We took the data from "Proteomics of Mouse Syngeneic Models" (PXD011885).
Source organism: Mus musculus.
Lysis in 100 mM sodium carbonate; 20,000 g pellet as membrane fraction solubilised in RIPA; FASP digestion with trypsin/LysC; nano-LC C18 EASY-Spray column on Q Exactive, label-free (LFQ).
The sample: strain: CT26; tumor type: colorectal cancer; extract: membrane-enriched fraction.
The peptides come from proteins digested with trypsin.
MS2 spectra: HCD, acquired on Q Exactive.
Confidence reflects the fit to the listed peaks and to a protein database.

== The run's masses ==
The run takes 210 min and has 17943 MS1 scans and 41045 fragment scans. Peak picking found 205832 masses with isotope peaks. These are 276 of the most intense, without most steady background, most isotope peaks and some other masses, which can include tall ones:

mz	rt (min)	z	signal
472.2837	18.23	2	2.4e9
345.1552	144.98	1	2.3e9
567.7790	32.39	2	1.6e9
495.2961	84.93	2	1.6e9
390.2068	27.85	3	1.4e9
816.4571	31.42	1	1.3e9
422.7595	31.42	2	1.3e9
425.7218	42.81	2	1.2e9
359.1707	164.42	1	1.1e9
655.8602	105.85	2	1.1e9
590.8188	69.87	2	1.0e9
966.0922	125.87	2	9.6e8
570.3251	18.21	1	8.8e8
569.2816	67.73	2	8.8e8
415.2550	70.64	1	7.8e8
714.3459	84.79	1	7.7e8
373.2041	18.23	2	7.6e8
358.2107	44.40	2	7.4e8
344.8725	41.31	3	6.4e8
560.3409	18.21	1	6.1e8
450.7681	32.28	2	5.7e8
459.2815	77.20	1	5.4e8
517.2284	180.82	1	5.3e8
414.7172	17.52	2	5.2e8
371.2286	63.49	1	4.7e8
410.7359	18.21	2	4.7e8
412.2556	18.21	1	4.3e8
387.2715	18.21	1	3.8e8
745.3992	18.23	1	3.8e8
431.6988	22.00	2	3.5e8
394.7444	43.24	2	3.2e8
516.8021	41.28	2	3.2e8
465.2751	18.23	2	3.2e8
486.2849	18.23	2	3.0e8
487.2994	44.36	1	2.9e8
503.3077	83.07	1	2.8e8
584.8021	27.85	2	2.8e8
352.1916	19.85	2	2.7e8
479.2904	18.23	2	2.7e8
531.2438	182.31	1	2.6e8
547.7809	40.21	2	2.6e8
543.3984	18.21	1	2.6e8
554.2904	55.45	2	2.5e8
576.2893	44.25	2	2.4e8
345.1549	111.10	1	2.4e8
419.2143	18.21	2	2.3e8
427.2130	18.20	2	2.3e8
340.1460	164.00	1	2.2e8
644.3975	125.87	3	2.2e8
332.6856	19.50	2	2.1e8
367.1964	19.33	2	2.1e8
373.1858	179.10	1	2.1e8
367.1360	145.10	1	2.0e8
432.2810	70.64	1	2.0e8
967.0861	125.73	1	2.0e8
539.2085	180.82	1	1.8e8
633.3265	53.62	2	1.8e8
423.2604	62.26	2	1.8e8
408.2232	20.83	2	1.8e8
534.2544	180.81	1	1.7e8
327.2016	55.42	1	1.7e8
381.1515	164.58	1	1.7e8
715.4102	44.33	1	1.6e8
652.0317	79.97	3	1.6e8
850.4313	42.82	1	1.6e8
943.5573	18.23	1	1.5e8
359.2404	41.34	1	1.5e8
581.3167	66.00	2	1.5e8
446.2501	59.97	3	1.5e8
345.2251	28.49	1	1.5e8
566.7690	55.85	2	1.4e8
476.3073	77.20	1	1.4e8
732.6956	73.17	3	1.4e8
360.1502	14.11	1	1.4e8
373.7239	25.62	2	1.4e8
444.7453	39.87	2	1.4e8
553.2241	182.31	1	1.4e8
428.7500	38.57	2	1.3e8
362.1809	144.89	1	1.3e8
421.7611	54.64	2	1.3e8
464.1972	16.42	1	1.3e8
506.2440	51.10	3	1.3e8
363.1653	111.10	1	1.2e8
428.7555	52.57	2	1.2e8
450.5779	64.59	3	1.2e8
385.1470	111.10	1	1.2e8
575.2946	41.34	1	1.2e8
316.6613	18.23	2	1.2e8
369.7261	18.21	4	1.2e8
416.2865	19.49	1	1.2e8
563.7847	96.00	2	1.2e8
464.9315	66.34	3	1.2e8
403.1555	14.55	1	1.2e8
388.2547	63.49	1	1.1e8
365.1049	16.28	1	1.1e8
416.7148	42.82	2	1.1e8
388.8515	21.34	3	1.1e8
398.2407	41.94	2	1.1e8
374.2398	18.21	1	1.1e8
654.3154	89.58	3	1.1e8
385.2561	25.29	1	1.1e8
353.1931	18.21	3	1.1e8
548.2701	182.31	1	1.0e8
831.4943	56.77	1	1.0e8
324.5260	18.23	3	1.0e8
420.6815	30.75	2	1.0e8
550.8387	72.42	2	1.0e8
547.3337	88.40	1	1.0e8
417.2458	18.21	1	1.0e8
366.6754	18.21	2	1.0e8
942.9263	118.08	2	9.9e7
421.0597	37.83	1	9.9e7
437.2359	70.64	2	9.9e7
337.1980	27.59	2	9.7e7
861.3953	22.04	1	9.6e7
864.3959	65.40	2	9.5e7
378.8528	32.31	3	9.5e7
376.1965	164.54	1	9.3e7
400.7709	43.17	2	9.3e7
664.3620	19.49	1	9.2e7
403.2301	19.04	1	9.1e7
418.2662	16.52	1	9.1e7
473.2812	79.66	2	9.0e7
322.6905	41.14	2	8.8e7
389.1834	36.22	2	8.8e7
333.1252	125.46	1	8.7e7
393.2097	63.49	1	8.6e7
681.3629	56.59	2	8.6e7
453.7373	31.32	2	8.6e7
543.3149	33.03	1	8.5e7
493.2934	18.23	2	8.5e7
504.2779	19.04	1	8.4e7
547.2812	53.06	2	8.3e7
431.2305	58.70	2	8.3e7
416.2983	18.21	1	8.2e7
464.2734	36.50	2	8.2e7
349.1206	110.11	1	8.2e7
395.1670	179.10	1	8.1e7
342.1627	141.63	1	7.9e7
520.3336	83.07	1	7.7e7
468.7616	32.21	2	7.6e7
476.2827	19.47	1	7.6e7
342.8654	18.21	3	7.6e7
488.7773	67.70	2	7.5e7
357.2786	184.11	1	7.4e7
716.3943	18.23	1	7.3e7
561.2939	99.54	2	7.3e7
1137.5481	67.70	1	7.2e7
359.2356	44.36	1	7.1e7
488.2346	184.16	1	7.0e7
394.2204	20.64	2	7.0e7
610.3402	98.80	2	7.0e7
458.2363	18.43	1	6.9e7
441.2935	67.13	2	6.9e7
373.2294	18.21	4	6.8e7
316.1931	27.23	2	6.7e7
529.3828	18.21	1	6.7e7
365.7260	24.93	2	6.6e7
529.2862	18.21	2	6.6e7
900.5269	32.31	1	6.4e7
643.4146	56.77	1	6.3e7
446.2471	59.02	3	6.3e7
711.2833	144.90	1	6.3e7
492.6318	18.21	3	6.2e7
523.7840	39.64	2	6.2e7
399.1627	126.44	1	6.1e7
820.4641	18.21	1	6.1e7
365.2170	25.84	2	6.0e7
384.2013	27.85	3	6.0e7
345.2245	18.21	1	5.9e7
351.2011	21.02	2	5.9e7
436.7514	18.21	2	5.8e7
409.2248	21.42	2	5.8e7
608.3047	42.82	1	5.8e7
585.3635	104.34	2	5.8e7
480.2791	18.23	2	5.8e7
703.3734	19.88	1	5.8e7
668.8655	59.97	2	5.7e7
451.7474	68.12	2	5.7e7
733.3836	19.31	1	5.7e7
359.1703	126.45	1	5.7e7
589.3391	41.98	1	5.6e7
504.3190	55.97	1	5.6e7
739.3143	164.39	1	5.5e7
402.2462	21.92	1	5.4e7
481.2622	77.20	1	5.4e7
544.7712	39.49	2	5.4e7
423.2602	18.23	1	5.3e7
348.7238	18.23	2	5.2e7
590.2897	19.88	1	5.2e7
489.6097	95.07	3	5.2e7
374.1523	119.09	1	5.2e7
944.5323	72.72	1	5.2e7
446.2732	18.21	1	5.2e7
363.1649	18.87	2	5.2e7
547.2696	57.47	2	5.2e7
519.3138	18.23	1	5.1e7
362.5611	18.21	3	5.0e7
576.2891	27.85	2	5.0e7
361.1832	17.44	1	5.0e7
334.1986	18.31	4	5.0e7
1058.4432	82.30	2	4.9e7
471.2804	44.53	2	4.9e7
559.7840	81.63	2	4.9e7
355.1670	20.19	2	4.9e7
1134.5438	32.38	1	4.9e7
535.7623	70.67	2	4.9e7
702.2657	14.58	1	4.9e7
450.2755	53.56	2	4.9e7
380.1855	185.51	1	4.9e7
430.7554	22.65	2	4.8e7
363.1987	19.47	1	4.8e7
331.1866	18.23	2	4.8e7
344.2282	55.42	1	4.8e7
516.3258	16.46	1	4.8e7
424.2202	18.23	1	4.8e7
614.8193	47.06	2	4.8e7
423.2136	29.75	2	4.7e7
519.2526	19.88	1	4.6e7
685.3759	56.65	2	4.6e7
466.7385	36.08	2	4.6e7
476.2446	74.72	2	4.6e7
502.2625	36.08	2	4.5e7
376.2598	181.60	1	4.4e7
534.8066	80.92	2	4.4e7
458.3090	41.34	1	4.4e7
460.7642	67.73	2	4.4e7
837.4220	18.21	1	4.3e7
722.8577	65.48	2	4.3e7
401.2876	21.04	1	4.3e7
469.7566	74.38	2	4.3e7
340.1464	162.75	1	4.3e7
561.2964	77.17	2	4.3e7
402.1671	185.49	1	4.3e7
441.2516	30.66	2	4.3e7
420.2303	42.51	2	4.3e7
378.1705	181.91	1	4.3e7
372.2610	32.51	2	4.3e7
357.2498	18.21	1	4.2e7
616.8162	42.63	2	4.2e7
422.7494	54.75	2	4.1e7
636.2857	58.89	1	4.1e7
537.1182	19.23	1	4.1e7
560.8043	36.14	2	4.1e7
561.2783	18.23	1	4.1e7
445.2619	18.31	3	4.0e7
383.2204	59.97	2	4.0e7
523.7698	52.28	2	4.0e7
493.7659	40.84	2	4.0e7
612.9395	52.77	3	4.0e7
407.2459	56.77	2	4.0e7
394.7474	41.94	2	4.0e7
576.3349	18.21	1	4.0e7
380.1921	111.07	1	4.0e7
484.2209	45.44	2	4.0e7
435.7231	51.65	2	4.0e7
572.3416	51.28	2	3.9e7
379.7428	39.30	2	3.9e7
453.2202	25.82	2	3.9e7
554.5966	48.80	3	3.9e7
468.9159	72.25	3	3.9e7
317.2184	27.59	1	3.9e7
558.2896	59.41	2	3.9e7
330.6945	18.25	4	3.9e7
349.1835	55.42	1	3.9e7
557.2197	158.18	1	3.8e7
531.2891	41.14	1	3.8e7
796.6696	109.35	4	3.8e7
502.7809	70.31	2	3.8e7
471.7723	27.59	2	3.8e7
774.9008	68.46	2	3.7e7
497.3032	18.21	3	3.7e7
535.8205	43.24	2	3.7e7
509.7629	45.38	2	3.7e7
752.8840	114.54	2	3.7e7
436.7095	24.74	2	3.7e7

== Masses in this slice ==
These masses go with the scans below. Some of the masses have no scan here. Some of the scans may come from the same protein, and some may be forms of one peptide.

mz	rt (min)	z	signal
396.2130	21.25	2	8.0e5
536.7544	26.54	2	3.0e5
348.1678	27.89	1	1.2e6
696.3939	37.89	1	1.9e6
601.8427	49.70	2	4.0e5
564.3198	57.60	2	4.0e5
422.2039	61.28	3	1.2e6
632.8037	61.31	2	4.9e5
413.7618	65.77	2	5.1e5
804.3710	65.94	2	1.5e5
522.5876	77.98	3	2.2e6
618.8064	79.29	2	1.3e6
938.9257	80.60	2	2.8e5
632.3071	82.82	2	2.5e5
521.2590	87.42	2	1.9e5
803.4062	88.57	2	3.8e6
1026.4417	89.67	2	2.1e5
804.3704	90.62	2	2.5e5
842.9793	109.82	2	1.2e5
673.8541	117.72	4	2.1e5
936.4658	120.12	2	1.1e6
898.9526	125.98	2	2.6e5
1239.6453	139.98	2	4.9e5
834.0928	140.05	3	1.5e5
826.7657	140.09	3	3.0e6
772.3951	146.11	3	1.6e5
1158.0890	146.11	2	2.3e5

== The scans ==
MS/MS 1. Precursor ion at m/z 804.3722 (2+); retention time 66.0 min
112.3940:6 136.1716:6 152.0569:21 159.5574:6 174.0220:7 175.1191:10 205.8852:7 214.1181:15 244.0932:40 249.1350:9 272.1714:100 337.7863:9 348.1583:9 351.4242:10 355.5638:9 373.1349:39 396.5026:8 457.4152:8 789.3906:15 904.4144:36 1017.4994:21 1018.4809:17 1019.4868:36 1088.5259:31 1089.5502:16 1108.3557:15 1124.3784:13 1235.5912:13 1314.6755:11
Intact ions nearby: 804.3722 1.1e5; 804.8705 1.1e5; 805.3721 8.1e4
Matched peaks: b2 at 244.0932 | int. EFA at 348.1583 | b3 at 373.1349 | y9 at 789.3906 | y10 at 904.4144 | y11 at 1017.4994 | y12 at 1088.5259 | y13 at 1235.5912
Assignment: DQEFAIDTNGAGGQGK
Conf.: 0.90

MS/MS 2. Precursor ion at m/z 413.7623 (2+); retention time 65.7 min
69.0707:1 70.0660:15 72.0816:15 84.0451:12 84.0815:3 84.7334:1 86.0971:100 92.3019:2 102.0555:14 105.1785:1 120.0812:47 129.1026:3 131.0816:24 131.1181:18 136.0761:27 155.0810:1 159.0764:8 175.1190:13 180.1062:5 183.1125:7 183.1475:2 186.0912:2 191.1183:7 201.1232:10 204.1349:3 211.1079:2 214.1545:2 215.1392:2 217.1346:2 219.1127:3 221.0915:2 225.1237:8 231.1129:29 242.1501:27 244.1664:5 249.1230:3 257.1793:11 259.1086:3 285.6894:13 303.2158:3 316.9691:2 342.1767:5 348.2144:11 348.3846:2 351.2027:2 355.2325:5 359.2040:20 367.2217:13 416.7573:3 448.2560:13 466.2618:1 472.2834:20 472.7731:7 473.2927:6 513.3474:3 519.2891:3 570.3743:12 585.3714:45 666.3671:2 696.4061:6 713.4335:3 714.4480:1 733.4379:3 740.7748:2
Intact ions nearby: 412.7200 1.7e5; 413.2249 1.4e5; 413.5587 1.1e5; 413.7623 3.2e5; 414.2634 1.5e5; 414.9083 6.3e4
Matched peaks: imm. P at 70.0660 | imm. Q-NH3 at 84.0451 | imm. L/I at 86.0971 | y1 at 175.1190 | a2 at 214.1545 | b2-NH3 at 225.1237 | b2 at 242.1501 | y3-NH3 at 342.1767 | y6-H2O++ at 348.2144 | b3 at 355.2325 | y3 at 359.2040 | y4 at 472.2834 | y5 at 585.3714 | y6-NH3 at 696.4061 | y6 at 713.4335
Assignment: IQLLPSR
Conf.: 0.98

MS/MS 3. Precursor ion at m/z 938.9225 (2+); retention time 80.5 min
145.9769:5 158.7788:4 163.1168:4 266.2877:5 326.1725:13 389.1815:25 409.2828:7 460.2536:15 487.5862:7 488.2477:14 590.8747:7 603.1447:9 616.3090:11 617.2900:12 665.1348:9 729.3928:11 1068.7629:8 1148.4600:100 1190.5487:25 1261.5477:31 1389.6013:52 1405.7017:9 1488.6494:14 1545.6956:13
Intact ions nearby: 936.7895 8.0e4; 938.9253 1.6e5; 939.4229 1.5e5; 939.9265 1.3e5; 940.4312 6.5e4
Matched peaks: b4 at 389.1815 | a5 at 460.2536 | b5 at 488.2477 | b6 at 616.3090 | y5 at 617.2900 | b7 at 729.3928 | y10 at 1148.4600 | y11 at 1261.5477 | y12 at 1389.6013 | y13 at 1488.6494 | y14 at 1545.6956
Assignment: SPFGVQIGEAC[Carbamidomethyl]NPNAC[Carbamidomethyl]R
Conf.: 0.90

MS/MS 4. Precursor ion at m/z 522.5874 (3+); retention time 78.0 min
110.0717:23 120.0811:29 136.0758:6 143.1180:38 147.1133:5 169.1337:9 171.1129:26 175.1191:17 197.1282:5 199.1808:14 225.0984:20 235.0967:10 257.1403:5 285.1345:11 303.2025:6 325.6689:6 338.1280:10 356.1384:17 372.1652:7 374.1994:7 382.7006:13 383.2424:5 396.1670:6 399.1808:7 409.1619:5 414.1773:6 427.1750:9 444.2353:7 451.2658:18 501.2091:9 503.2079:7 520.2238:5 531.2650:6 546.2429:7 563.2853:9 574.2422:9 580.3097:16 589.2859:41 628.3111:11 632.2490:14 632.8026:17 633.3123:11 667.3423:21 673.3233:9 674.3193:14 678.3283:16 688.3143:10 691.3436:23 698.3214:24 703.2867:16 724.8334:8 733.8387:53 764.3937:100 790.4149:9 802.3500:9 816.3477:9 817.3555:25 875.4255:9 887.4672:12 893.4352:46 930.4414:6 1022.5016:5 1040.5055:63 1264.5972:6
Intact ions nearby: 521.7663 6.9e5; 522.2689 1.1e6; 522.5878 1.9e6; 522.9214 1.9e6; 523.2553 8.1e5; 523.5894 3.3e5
Matched peaks: imm. H at 110.0717 | imm. F at 120.0811 | imm. Y at 136.0758 | a2 at 143.1180 | b2 at 171.1129 | y1 at 175.1191 | int. SH at 225.0984 | int. HF-CO at 257.1403 | int. HF at 285.1345 | int. MSH-H2O at 338.1280 | int. MSH at 356.1384 | int. SHF at 372.1652 | y6++ at 382.7006 | int. HFE-H2O at 396.1670 | int. HFE at 414.1773 | int. AMSH at 427.1750 | y3 at 451.2658 | int. SHFE at 501.2091 | int. MSHF at 503.2079 | y4-NH3 at 563.2853 | y4 at 580.3097 | y9++ at 589.2859 | y10++ at 632.8026 | y5 at 667.3423 | y11++ at 698.3214 | y12-H2O++ at 724.8334 | y12++ at 733.8387 | y6 at 764.3937 | b7 at 802.3500 | y7-H2O at 875.4255 | y7 at 893.4352 | y8-H2O at 1022.5016 | y8 at 1040.5055 | y10 at 1264.5972
Assignment: VAMSHFEPSEYIR
Conf.: 0.99
Looks chimeric with: C[Carbamidomethyl]KELFPVQMEGVK, charge 3, m/z 522.27; its peaks: y1 at 147.1133 | y3 at 303.2025 | b5 at 678.3283 | y6 at 691.3436 | y7 at 790.4149 | y8 at 887.4672

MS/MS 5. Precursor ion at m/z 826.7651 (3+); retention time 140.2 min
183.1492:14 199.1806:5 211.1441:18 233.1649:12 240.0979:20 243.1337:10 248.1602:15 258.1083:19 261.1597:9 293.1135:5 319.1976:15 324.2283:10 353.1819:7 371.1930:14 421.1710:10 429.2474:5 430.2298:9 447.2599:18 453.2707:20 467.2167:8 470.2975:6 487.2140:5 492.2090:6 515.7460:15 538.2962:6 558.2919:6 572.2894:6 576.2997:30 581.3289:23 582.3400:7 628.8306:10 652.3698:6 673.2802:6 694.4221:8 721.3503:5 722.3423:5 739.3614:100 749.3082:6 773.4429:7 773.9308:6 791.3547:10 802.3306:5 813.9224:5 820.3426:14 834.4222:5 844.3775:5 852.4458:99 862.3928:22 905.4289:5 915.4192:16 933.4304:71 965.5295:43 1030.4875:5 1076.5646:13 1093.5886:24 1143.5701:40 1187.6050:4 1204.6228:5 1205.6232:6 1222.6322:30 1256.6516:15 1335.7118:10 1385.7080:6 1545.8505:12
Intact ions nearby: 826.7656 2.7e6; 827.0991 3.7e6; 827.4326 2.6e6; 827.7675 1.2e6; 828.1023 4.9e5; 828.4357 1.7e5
Matched peaks: int. PL-CO at 183.1492 | int. PL at 211.1441 | a2 at 233.1649 | int. EQ-H2O at 240.0979 | int. IE at 243.1337 | y2 at 248.1602 | int. EQ at 258.1083 | b2 at 261.1597 | int. YE at 293.1135 | y3 at 319.1976 | int. PLI at 324.2283 | int. IEQ-H2O at 353.1819 | int. IEQ at 371.1930 | int. YEQ at 421.1710 | y4-H2O at 429.2474 | y4-NH3 at 430.2298 | y4 at 447.2599 | int. PLIE at 453.2707 | int. YEQA at 492.2090 | y9-H2O++ at 538.2962 | y5-H2O at 558.2919 | y5 at 576.2997 | int. PLIEQ at 581.3289 | y6-H2O at 721.3503 | y6-NH3 at 722.3423 | y6 at 739.3614 | b7 at 791.3547 | b8-H2O at 844.3775 | y7 at 852.4458 | b8 at 862.3928 | b9-H2O at 915.4192 | b9 at 933.4304 | y8 at 965.5295 | b10 at 1030.4875 | y9-NH3 at 1076.5646 | y9 at 1093.5886 | b11 at 1143.5701 | y10-H2O at 1204.6228 | y10-H2O isotope at 1205.6232 | y10 at 1222.6322 | b12 at 1256.6516 | y11 at 1335.7118 | y13 at 1545.8505
Assignment: IFGESEQAAPLIEQLIYEQATK
Conf.: 0.99

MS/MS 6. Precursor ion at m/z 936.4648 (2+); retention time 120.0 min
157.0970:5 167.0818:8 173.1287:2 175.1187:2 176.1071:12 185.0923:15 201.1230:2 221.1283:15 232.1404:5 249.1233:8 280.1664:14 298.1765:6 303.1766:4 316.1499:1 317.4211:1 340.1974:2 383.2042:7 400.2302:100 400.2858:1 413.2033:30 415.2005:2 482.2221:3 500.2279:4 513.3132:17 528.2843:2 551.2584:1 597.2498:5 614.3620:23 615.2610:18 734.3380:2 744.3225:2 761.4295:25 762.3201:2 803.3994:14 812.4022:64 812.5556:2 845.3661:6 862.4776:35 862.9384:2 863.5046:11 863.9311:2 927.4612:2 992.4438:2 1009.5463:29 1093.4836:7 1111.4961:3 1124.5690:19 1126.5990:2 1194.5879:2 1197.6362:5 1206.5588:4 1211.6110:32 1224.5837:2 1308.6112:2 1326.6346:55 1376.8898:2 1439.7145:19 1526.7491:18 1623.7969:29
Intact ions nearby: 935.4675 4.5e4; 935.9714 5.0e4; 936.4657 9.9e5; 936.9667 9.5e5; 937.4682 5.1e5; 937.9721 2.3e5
Matched peaks: int. PS-CO at 157.0970 | int. PS-H2O at 167.0818 | int. SL-CO at 173.1287 | y1 at 175.1187 | int. PS at 185.0923 | int. SL at 201.1230 | a2 at 221.1283 | y2 at 232.1404 | b2 at 249.1233 | int. PSL-H2O at 280.1664 | int. PSL at 298.1765 | y3 at 303.1766 | int. SLD at 316.1499 | y4-NH3 at 383.2042 | y4 at 400.2302 | int. PSLD at 413.2033 | b4-H2O at 415.2005 | y5 at 513.3132 | b5-H2O at 528.2843 | y6 at 614.3620 | int. PSLDSD at 615.2610 | y7 at 761.4295 | y15-H2O++ at 803.3994 | y15++ at 812.4022 | b8-H2O at 845.3661 | y8 at 862.4776 | precursor-H2O++ at 927.4612 | b9-H2O at 992.4438 | y9 at 1009.5463 | b10-H2O at 1093.4836 | b10 at 1111.4961 | y10 at 1124.5690 | y11-NH3 at 1194.5879 | y11 at 1211.6110 | y12-H2O at 1308.6112 | y12 at 1326.6346 | y13 at 1439.7145 | y14 at 1526.7491 | y15 at 1623.7969
Assignment: FTPSLDSDFTFTLPAGR
Conf.: 0.99

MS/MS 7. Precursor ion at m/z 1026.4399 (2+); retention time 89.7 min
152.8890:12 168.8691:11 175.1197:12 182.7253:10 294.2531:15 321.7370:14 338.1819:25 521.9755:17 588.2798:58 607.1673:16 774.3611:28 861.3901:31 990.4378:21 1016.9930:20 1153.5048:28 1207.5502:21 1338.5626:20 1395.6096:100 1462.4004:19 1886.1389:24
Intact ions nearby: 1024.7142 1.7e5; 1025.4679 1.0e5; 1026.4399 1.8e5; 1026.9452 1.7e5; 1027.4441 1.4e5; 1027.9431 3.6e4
Matched peaks: y1 at 175.1197 | y2 at 338.1819 | y4 at 588.2798 | y5 at 774.3611 | y6 at 861.3901 | y7 at 990.4378 | y8 at 1153.5048 | y10 at 1338.5626 | y11 at 1395.6096
Assignment: GLEDNQGGQYESWSYYR
Conf.: 0.99

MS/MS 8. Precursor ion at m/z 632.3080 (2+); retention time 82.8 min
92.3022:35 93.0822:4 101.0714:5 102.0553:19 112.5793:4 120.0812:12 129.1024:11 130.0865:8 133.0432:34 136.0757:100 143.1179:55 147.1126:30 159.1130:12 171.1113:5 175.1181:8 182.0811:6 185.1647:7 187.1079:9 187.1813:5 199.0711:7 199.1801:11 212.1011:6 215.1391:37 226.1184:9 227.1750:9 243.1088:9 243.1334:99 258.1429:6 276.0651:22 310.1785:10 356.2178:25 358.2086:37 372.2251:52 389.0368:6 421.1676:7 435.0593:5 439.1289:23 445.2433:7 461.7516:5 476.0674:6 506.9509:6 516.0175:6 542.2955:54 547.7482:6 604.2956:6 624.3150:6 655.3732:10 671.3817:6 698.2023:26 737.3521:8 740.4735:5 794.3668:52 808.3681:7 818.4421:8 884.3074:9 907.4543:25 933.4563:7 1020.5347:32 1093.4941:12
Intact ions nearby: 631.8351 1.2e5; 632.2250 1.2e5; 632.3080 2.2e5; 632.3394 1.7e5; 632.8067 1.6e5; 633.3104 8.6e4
Matched peaks: y1-H2O at 129.1024 | y1-NH3 at 130.0865 | imm. C(cam) at 133.0432 | imm. Y at 136.0757 | a2 at 143.1179 | y1 at 147.1126 | b2 at 171.1113 | y3 at 358.2086 | int. C[Carbamidomethyl]DY at 439.1289 | y4 at 445.2433 | y5 at 542.2955 | y6 at 655.3732 | y7 at 818.4421 | y8 at 933.4563 | y9 at 1093.4941
Assignment: GIC[Carbamidomethyl]DYLPSPNK
Conf.: 0.99
Looks chimeric with: IELLGSYDPQK, charge 2, m/z 631.83; its peaks: b2 at 243.1334 | b3 at 356.2178 | y3 at 372.2251 | y7 at 794.3668 | y8 at 907.4543 | y9 at 1020.5347

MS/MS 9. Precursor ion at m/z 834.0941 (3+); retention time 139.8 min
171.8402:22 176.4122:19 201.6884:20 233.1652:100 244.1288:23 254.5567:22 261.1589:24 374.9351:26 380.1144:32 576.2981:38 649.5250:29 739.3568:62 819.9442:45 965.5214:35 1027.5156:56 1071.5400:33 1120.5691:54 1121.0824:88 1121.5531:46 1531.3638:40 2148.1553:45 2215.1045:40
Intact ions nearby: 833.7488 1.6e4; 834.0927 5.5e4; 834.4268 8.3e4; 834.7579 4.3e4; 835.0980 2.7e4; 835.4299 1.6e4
Matched peaks: a2 at 233.1652 | b2 at 261.1589 | y5 at 576.2981 | y6 at 739.3568 | y14++ at 819.9442 | y8 at 965.5214 | y18++ at 1027.5156 | y20++ at 1120.5691
Assignment: IFGESEQAAPLIEQLIYEQATK plus a sodium ion in place of a proton (+21.982 Da), site not determined
Conf.: 0.40
Alternatives: none of these (confidence 0.60)

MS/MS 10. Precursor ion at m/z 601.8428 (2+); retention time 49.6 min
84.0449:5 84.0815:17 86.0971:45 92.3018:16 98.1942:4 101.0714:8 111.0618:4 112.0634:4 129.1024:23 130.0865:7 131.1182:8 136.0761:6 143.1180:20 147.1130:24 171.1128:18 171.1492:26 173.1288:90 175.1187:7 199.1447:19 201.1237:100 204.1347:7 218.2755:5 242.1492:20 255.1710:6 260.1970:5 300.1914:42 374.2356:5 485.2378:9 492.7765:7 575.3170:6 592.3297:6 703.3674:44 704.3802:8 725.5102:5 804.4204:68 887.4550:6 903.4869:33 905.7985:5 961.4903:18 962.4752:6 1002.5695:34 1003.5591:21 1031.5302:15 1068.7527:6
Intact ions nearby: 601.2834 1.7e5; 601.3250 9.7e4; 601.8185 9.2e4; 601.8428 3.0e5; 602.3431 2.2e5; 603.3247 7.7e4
Matched peaks: imm. K-NH3 at 84.0815 | imm. L/I at 86.0971 | y1-H2O at 129.1024 | y1-NH3 at 130.0865 | int. GI-CO at 143.1180 | y1 at 147.1130 | int. GI at 171.1128 | int. VV-CO at 171.1492 | a2 at 173.1288 | int. VV at 199.1447 | b2 at 201.1237 | y2 at 204.1347 | b3 at 300.1914 | y4 at 374.2356 | y11-H2O++ at 492.7765 | y6 at 575.3170 | y8 at 703.3674 | y9 at 804.4204 | y10 at 903.4869 | y11 at 1002.5695
Assignment: TVVVTGANSGIGK
Conf.: 0.99

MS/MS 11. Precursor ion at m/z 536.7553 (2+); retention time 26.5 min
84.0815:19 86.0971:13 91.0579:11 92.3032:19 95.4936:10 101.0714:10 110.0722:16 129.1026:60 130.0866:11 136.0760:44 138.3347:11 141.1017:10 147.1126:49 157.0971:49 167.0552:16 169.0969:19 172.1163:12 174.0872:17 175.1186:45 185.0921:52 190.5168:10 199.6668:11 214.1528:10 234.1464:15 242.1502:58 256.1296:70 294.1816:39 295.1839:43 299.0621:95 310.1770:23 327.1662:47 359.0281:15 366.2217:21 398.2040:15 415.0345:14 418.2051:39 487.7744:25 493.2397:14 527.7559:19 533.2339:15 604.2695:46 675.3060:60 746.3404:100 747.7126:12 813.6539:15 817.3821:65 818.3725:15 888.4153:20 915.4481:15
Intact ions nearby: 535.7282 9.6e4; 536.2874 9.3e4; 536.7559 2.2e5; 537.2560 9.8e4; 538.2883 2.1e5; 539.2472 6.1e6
Matched peaks: int. PA-CO at 141.1017 | a2 at 157.0971 | int. PA at 169.0969 | y1 at 175.1186 | b2 at 185.0921 | b3 at 256.1296 | b4 at 327.1662 | b5 at 398.2040 | y4 at 418.2051 | y11++ at 493.2397 | y5 at 533.2339 | y6 at 604.2695 | y7 at 675.3060 | y8 at 746.3404 | y9 at 817.3821 | y10 at 888.4153
Assignment: SPAAAAADGGER
Conf.: 0.99

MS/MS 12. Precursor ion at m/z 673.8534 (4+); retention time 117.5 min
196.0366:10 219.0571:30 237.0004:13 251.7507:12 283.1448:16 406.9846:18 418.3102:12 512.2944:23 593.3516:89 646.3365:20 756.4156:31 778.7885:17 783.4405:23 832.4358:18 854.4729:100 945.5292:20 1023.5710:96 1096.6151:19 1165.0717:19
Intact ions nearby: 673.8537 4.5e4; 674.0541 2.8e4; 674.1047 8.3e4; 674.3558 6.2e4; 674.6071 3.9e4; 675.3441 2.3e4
Matched peaks: y9++ at 512.2944 | y5 at 593.3516 | y6 at 756.4156 | b7 at 783.4405 | b8 at 854.4729 | y9 at 1023.5710 | b10 at 1096.6151
Assignment: LDRDVLAALEC[Carbamidomethyl]ANIDPGLYPAIHR
Conf.: 0.90

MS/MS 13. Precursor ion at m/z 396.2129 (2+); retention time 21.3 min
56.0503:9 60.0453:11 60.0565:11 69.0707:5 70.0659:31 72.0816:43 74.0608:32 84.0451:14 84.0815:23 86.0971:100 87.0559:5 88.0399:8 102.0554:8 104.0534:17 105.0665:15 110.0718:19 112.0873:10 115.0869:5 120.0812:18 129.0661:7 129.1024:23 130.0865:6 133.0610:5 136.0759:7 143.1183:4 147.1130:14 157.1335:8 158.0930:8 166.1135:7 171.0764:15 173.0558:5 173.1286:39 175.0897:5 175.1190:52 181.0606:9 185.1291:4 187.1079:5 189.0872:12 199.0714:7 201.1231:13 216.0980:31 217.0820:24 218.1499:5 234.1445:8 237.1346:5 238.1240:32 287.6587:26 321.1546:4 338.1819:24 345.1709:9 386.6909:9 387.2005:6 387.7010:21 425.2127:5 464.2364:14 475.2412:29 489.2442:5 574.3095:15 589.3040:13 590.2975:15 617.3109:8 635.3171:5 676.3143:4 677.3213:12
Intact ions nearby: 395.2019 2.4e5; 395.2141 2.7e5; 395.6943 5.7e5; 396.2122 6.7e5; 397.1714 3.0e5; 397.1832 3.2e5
Matched peaks: no assignments
Assignment: unassigned

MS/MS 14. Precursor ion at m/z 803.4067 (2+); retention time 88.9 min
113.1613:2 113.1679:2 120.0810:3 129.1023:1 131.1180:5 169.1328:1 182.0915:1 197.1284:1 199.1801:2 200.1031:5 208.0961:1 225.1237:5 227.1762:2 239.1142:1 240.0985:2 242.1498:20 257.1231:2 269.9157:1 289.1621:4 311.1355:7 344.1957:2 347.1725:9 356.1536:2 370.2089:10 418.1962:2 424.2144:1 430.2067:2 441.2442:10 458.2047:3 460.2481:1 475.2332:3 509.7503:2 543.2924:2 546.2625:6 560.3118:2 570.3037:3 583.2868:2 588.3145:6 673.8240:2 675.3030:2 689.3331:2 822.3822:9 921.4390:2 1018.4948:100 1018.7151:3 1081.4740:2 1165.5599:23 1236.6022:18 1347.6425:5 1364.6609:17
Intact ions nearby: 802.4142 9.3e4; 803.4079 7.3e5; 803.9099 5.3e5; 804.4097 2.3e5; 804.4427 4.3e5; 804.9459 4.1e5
Matched peaks: imm. F at 120.0810 | int. PV-CO at 169.1328 | int. PV at 197.1284 | int. QA at 200.1031 | b2-NH3 at 225.1237 | b2 at 242.1498 | int. QQ at 257.1231 | y3 at 289.1621 | int. FPV at 344.1957 | int. QAF at 347.1725 | b3 at 370.2089 | b4-NH3 at 424.2144 | b4 at 441.2442 | int. QQAF at 475.2332 | y10++ at 509.7503 | y6 at 546.2625 | b5-H2O at 570.3037 | y11++ at 583.2868 | b5 at 588.3145 | y13-H2O++ at 673.8240 | y7 at 675.3030 | y8 at 822.3822 | y9 at 921.4390 | y10 at 1018.4948 | y11 at 1165.5599 | y12 at 1236.6022 | y13-NH3 at 1347.6425 | y13 at 1364.6609
Assignment: IQQAFPVFEGAEGGR
Conf.: 0.99

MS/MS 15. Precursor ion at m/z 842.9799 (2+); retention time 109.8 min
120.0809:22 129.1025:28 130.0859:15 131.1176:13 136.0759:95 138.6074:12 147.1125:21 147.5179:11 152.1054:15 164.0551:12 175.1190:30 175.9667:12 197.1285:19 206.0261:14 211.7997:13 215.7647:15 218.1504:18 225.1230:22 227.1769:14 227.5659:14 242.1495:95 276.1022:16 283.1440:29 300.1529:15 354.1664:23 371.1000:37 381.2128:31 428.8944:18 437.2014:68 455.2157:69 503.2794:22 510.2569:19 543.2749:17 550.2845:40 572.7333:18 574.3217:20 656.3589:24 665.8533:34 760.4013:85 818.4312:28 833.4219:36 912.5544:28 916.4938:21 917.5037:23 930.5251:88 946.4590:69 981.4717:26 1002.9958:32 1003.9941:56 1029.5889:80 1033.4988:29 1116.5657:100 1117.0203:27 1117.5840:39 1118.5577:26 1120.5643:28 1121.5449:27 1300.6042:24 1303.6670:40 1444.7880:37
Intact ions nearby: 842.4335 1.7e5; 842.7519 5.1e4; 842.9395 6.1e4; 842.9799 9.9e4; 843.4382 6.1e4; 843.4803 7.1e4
Matched peaks: y1-H2O at 129.1025 | y1-NH3 at 130.0859 | y1 at 147.1125 | b2-NH3 at 225.1230 | b2 at 242.1495 | int. VAE at 300.1529 | y4 at 503.2794 | b5 at 543.2749 | y5 at 574.3217 | b6 at 656.3589 | y9 at 930.5251 | y10 at 1029.5889
Assignment: LQVDSLVGLSVAEVQK
Conf.: 0.90

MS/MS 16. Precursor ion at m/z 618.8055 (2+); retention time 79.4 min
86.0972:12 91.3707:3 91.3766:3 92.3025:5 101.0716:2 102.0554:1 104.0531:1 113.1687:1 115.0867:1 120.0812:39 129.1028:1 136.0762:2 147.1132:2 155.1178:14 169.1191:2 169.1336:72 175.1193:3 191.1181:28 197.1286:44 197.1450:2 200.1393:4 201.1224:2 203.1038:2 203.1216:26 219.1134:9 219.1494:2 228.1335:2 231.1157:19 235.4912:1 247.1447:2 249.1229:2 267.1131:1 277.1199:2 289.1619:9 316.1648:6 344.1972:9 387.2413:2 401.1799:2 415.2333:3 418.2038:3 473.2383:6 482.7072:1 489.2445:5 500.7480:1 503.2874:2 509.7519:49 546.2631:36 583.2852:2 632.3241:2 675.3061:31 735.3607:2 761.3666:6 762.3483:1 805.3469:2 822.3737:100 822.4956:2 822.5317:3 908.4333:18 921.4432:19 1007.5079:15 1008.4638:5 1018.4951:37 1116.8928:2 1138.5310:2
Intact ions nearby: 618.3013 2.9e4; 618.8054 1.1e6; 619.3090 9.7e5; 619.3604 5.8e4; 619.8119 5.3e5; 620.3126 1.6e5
Against scan 14, the neutral mass is about 369.20 Da lighter. The peaks in common include scan 14's y3, y6, y7, y8, y9, y10, y10++ and y11++. Moved by the same mass: scan 14's b5 to 219.1134 (b2 here).
Matched peaks: imm. E at 102.0554 | imm. F at 120.0812 | int. PV-CO at 169.1336 | y1 at 175.1193 | a2 at 191.1181 | int. PV at 197.1286 | b2 at 219.1134 | int. VF-CO at 219.1494 | int. VF at 247.1447 | int. FE-CO at 249.1229 | int. FE at 277.1199 | y3 at 289.1619 | b3 at 316.1648 | int. FPV at 344.1972 | a4 at 387.2413 | y4-NH3 at 401.1799 | b4 at 415.2333 | y4 at 418.2038 | int. PVFE at 473.2383 | y5 at 489.2445 | y10-H2O++ at 500.7480 | y10++ at 509.7519 | y6 at 546.2631 | y11++ at 583.2852 | y7 at 675.3061 | y8-NH3 at 805.3469 | y8 at 822.3737 | y9 at 921.4432 | y10 at 1018.4951
Assignment: AFPVFEGAEGGR
Conf.: 0.99

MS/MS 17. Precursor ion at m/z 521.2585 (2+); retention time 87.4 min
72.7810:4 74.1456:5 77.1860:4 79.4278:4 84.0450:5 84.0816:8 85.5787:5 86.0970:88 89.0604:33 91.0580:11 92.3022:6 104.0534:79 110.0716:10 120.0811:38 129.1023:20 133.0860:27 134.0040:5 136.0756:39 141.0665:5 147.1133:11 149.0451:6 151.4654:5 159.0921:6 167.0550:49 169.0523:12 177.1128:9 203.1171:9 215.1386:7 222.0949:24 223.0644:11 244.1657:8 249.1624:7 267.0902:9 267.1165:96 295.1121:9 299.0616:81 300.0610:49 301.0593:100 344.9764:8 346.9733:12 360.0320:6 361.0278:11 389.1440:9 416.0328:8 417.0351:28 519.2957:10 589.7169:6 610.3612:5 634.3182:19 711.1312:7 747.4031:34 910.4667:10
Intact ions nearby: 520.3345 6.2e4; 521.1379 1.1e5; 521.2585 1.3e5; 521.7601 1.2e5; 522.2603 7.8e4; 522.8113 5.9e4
Matched peaks: imm. K-NH3 at 84.0816 | imm. L/I at 86.0970 | imm. M at 104.0534 | y1-H2O at 129.1023 | imm. Y at 136.0756 | y1 at 147.1133 | imm. W at 159.0921 | a2 at 267.1165 | b2 at 295.1121 | int. DSW at 389.1440 | y4 at 519.2957 | y5 at 634.3182 | y6 at 747.4031 | y7 at 910.4667
Assignment: MYIDSWVK
Conf.: 0.99

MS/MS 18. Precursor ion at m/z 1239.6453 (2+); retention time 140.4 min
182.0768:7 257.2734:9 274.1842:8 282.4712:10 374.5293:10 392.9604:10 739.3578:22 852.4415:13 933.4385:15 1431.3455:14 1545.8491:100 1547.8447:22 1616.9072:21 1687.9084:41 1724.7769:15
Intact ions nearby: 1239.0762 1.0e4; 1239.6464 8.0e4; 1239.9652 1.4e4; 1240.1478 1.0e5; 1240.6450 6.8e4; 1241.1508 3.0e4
The same neutral mass as scan 5, at another charge and at about the same time. Shared peaks include that scan's b9, y6, y7 and y13.
Matched peaks: y6 at 739.3578 | y7 at 852.4415 | b9 at 933.4385 | y13 at 1545.8491 | y14 at 1616.9072 | y15 at 1687.9084
Assignment: IFGESEQAAPLIEQLIYEQATK
Conf.: 0.60
Alternatives: none of these (confidence 0.40)

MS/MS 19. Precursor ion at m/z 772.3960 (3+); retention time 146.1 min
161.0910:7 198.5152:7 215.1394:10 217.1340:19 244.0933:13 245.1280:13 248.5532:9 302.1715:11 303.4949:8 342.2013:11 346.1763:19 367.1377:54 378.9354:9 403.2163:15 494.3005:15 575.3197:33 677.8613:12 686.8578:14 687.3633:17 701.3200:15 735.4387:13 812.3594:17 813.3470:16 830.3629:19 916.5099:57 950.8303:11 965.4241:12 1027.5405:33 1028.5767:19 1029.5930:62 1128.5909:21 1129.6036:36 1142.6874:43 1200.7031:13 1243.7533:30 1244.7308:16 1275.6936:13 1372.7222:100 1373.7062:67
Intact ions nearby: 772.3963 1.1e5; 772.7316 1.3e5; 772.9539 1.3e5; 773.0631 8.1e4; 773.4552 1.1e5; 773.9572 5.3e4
Matched peaks: int. PFT at 346.1763 | y4 at 494.3005 | y11-H2O++ at 677.8613 | y11++ at 686.8578 | y11++ isotope at 687.3633 | b6 at 701.3200 | y6 at 735.4387 | b7-H2O at 812.3594 | b7-NH3 at 813.3470 | b7 at 830.3629 | y8 at 1027.5405 | y9 at 1128.5909 | y11 at 1372.7222
Assignment: QMDLVNEIPFTYEQLSIFK
Conf.: 0.90
Looks chimeric with: TSLTLLDLIWLEK, charge 2, m/z 772.95; its peaks: b3 at 302.1715 | b4 at 403.2163 | y4 at 575.3197 | y7 at 916.5099 | y8 at 1029.5930

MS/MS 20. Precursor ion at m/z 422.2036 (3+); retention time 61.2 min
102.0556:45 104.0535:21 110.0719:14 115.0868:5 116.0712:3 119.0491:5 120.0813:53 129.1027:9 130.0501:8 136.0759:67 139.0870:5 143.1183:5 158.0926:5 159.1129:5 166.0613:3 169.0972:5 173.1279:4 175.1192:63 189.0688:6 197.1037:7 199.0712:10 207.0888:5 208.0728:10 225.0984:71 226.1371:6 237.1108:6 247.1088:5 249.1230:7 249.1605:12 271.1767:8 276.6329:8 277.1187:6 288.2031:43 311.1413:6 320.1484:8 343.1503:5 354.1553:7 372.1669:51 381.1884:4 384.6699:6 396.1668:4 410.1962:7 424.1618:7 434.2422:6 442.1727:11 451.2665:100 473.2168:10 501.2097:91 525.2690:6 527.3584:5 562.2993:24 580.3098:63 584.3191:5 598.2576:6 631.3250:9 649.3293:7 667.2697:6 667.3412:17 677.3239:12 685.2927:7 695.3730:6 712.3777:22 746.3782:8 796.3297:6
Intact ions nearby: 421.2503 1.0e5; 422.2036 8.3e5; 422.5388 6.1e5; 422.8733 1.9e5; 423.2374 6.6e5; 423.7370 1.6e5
Compared with scan 4, the neutral mass is about 301.15 Da lighter. Recurring here: that scan's y1, y3, y4 and y5. Moved by the same mass: scan 4's b7 to 501.2097 (b4 here).
Matched peaks: imm. E at 102.0556 | imm. H at 110.0719 | imm. F at 120.0813 | imm. Y at 136.0759 | y1-NH3 at 158.0926 | y1 at 175.1192 | a2 at 197.1037 | b2-H2O at 207.0888 | b2 at 225.0984 | y3++ at 226.1371 | int. FE-CO at 249.1230 | y2-NH3 at 271.1767 | int. FE at 277.1187 | y2 at 288.2031 | b6++ at 343.1503 | b3-H2O at 354.1553 | b3 at 372.1669 | y3-NH3 at 434.2422 | y3 at 451.2665 | a4 at 473.2168 | b4 at 501.2097 | y4-H2O at 562.2993 | y4 at 580.3098 | b5 at 598.2576 | y5-H2O at 649.3293 | y5 at 667.3412 | b6 at 685.2927 | y6-H2O at 746.3782 | b7-H2O at 796.3297
Assignment: SHFEPSEYIR
Conf.: 0.99

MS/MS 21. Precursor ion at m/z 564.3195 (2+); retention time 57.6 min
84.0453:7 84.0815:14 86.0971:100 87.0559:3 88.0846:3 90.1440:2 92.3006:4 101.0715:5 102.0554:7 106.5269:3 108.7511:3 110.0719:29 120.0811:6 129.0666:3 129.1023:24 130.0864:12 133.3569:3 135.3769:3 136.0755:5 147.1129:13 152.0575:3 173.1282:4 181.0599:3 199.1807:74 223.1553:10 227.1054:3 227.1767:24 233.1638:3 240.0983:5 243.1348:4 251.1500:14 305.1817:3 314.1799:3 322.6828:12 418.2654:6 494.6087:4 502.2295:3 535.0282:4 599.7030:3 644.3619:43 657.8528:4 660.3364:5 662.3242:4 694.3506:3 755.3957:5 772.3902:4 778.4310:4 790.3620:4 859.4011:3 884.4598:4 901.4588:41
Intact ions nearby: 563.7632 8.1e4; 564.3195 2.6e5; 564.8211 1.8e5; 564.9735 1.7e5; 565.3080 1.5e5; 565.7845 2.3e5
Matched peaks: imm. E-H2O at 84.0453 | imm. K-NH3 at 84.0815 | imm. L/I at 86.0971 | imm. Q at 101.0715 | imm. E at 102.0554 | y1-H2O at 129.1023 | y1-NH3 at 130.0864 | y1 at 147.1129 | a2 at 199.1807 | b2 at 227.1767 | int. IE at 243.1348 | y3 at 305.1817 | y6++ at 322.6828 | y4 at 418.2654 | y6 at 644.3619 | y7-NH3 at 755.3957 | y8 at 901.4588
Assignment: LIEQPELASK
Conf.: 0.99

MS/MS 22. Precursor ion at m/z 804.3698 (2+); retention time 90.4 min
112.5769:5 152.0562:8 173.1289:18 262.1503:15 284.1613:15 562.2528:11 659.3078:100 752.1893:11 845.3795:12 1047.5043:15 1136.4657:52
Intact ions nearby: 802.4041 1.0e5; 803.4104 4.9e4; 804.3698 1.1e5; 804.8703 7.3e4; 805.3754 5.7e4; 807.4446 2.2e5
Matched peaks: a2 at 173.1289 | y2 at 262.1503 | b3-H2O at 284.1613 | y5 at 562.2528 | y6 at 659.3078 | y7 at 845.3795 | y9 at 1136.4657
Assignment: SLTAVC[Carbamidomethyl]MWPGQDSR
Conf.: 0.90

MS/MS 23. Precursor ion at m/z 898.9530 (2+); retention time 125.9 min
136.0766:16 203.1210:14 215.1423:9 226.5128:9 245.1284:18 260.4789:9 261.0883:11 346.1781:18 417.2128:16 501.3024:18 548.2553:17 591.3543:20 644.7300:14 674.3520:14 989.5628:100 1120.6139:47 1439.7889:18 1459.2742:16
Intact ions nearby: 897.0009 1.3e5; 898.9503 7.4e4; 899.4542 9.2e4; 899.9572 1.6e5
Matched peaks: int. PF at 245.1284 | b2 at 261.0883 | int. PFT at 346.1781 | int. PFTA at 417.2128 | int. PFTAM at 548.2553 | y5 at 591.3543 | y9 at 989.5628 | y10 at 1120.6139 | y13 at 1439.7889
Assignment: MEPFTAMPLSTPFSLK
Conf.: 0.90

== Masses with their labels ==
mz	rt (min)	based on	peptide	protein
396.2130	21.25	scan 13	unknown	-
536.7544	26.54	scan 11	SPAAAAADGGER	Pom121
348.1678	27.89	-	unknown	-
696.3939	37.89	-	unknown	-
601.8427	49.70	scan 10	TVVVTGANSGIGK	Dhrs13
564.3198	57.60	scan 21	LIEQPELASK	Dhfr
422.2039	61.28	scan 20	SHFEPSEYIR	Aco2
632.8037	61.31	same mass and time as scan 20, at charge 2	SHFEPSEYIR	Aco2
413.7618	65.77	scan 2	IQLLPSR	Pom121
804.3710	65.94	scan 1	DQEFAIDTNGAGGQGK	Flnb
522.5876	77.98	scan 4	VAMSHFEPSEYIR	Aco2
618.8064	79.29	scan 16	AFPVFEGAEGGR	Iap
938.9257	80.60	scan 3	SPFGVQIGEAC[Carbamidomethyl]NPNAC[Carbamidomethyl]R	Flnb
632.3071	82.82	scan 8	GIC[Carbamidomethyl]DYLPSPNK	Ankle2
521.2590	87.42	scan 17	MYIDSWVK	Ifrd1
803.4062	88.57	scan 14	IQQAFPVFEGAEGGR	Iap
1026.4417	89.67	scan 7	GLEDNQGGQYESWSYYR	Dnajc10
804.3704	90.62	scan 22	SLTAVC[Carbamidomethyl]MWPGQDSR	Slc29a1
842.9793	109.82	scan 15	LQVDSLVGLSVAEVQK	Msln
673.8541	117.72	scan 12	LDRDVLAALEC[Carbamidomethyl]ANIDPGLYPAIHR	Ankle2
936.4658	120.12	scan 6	FTPSLDSDFTFTLPAGR	Tmed5
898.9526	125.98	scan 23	MEPFTAMPLSTPFSLK	Pom121
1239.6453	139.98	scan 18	IFGESEQAAPLIEQLIYEQATK (uncertain)	Iap, if the peptide is right
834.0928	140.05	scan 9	IFGESEQAAPLIEQLIYEQATK with a sodium ion in place of a proton (+21.982 Da) (unlocalised) (only a guess)	Iap, if the peptide is right
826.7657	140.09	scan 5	IFGESEQAAPLIEQLIYEQATK	Iap
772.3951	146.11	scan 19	QMDLVNEIPFTYEQLSIFK	Msln
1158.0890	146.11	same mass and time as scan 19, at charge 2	QMDLVNEIPFTYEQLSIFK	Msln

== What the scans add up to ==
- Scans 1 and 3: 2 peptides of Filamin-B (Flnb, Q80X90). These scans cover residues 440-456 and 961-976 of its 2602 residues.
- Scans 2, 11 and 23: 3 peptides of Nuclear envelope pore membrane protein POM 121 (Pom121, Q8K3Z9). These scans cover residues 2-13, 483-489 and 750-765 of its 1200 residues.
- Scans 4 and 20: 2 peptides of Aconitate hydratase, mitochondrial (Aco2, Q99KI0). These scans cover residues 32-44 of its 780 residues.
- Scans 5, 14 and 16: 3 peptides of IgE-binding protein (Iap, P03975). These scans cover residues 214-228 and 386-407 of its 557 residues. Scans 9 and 18 may belong here too.
- Scans 8 and 12: 2 peptides of Ankyrin repeat and LEM domain-containing protein 2 (Ankle2, Q6P1H6). These scans cover residues 259-269 and 854-877 of its 964 residues.
- Scans 15 and 19: 2 peptides of Mesothelin (Msln, Q61468). These scans cover residues 337-355 and 528-543 of its 625 residues.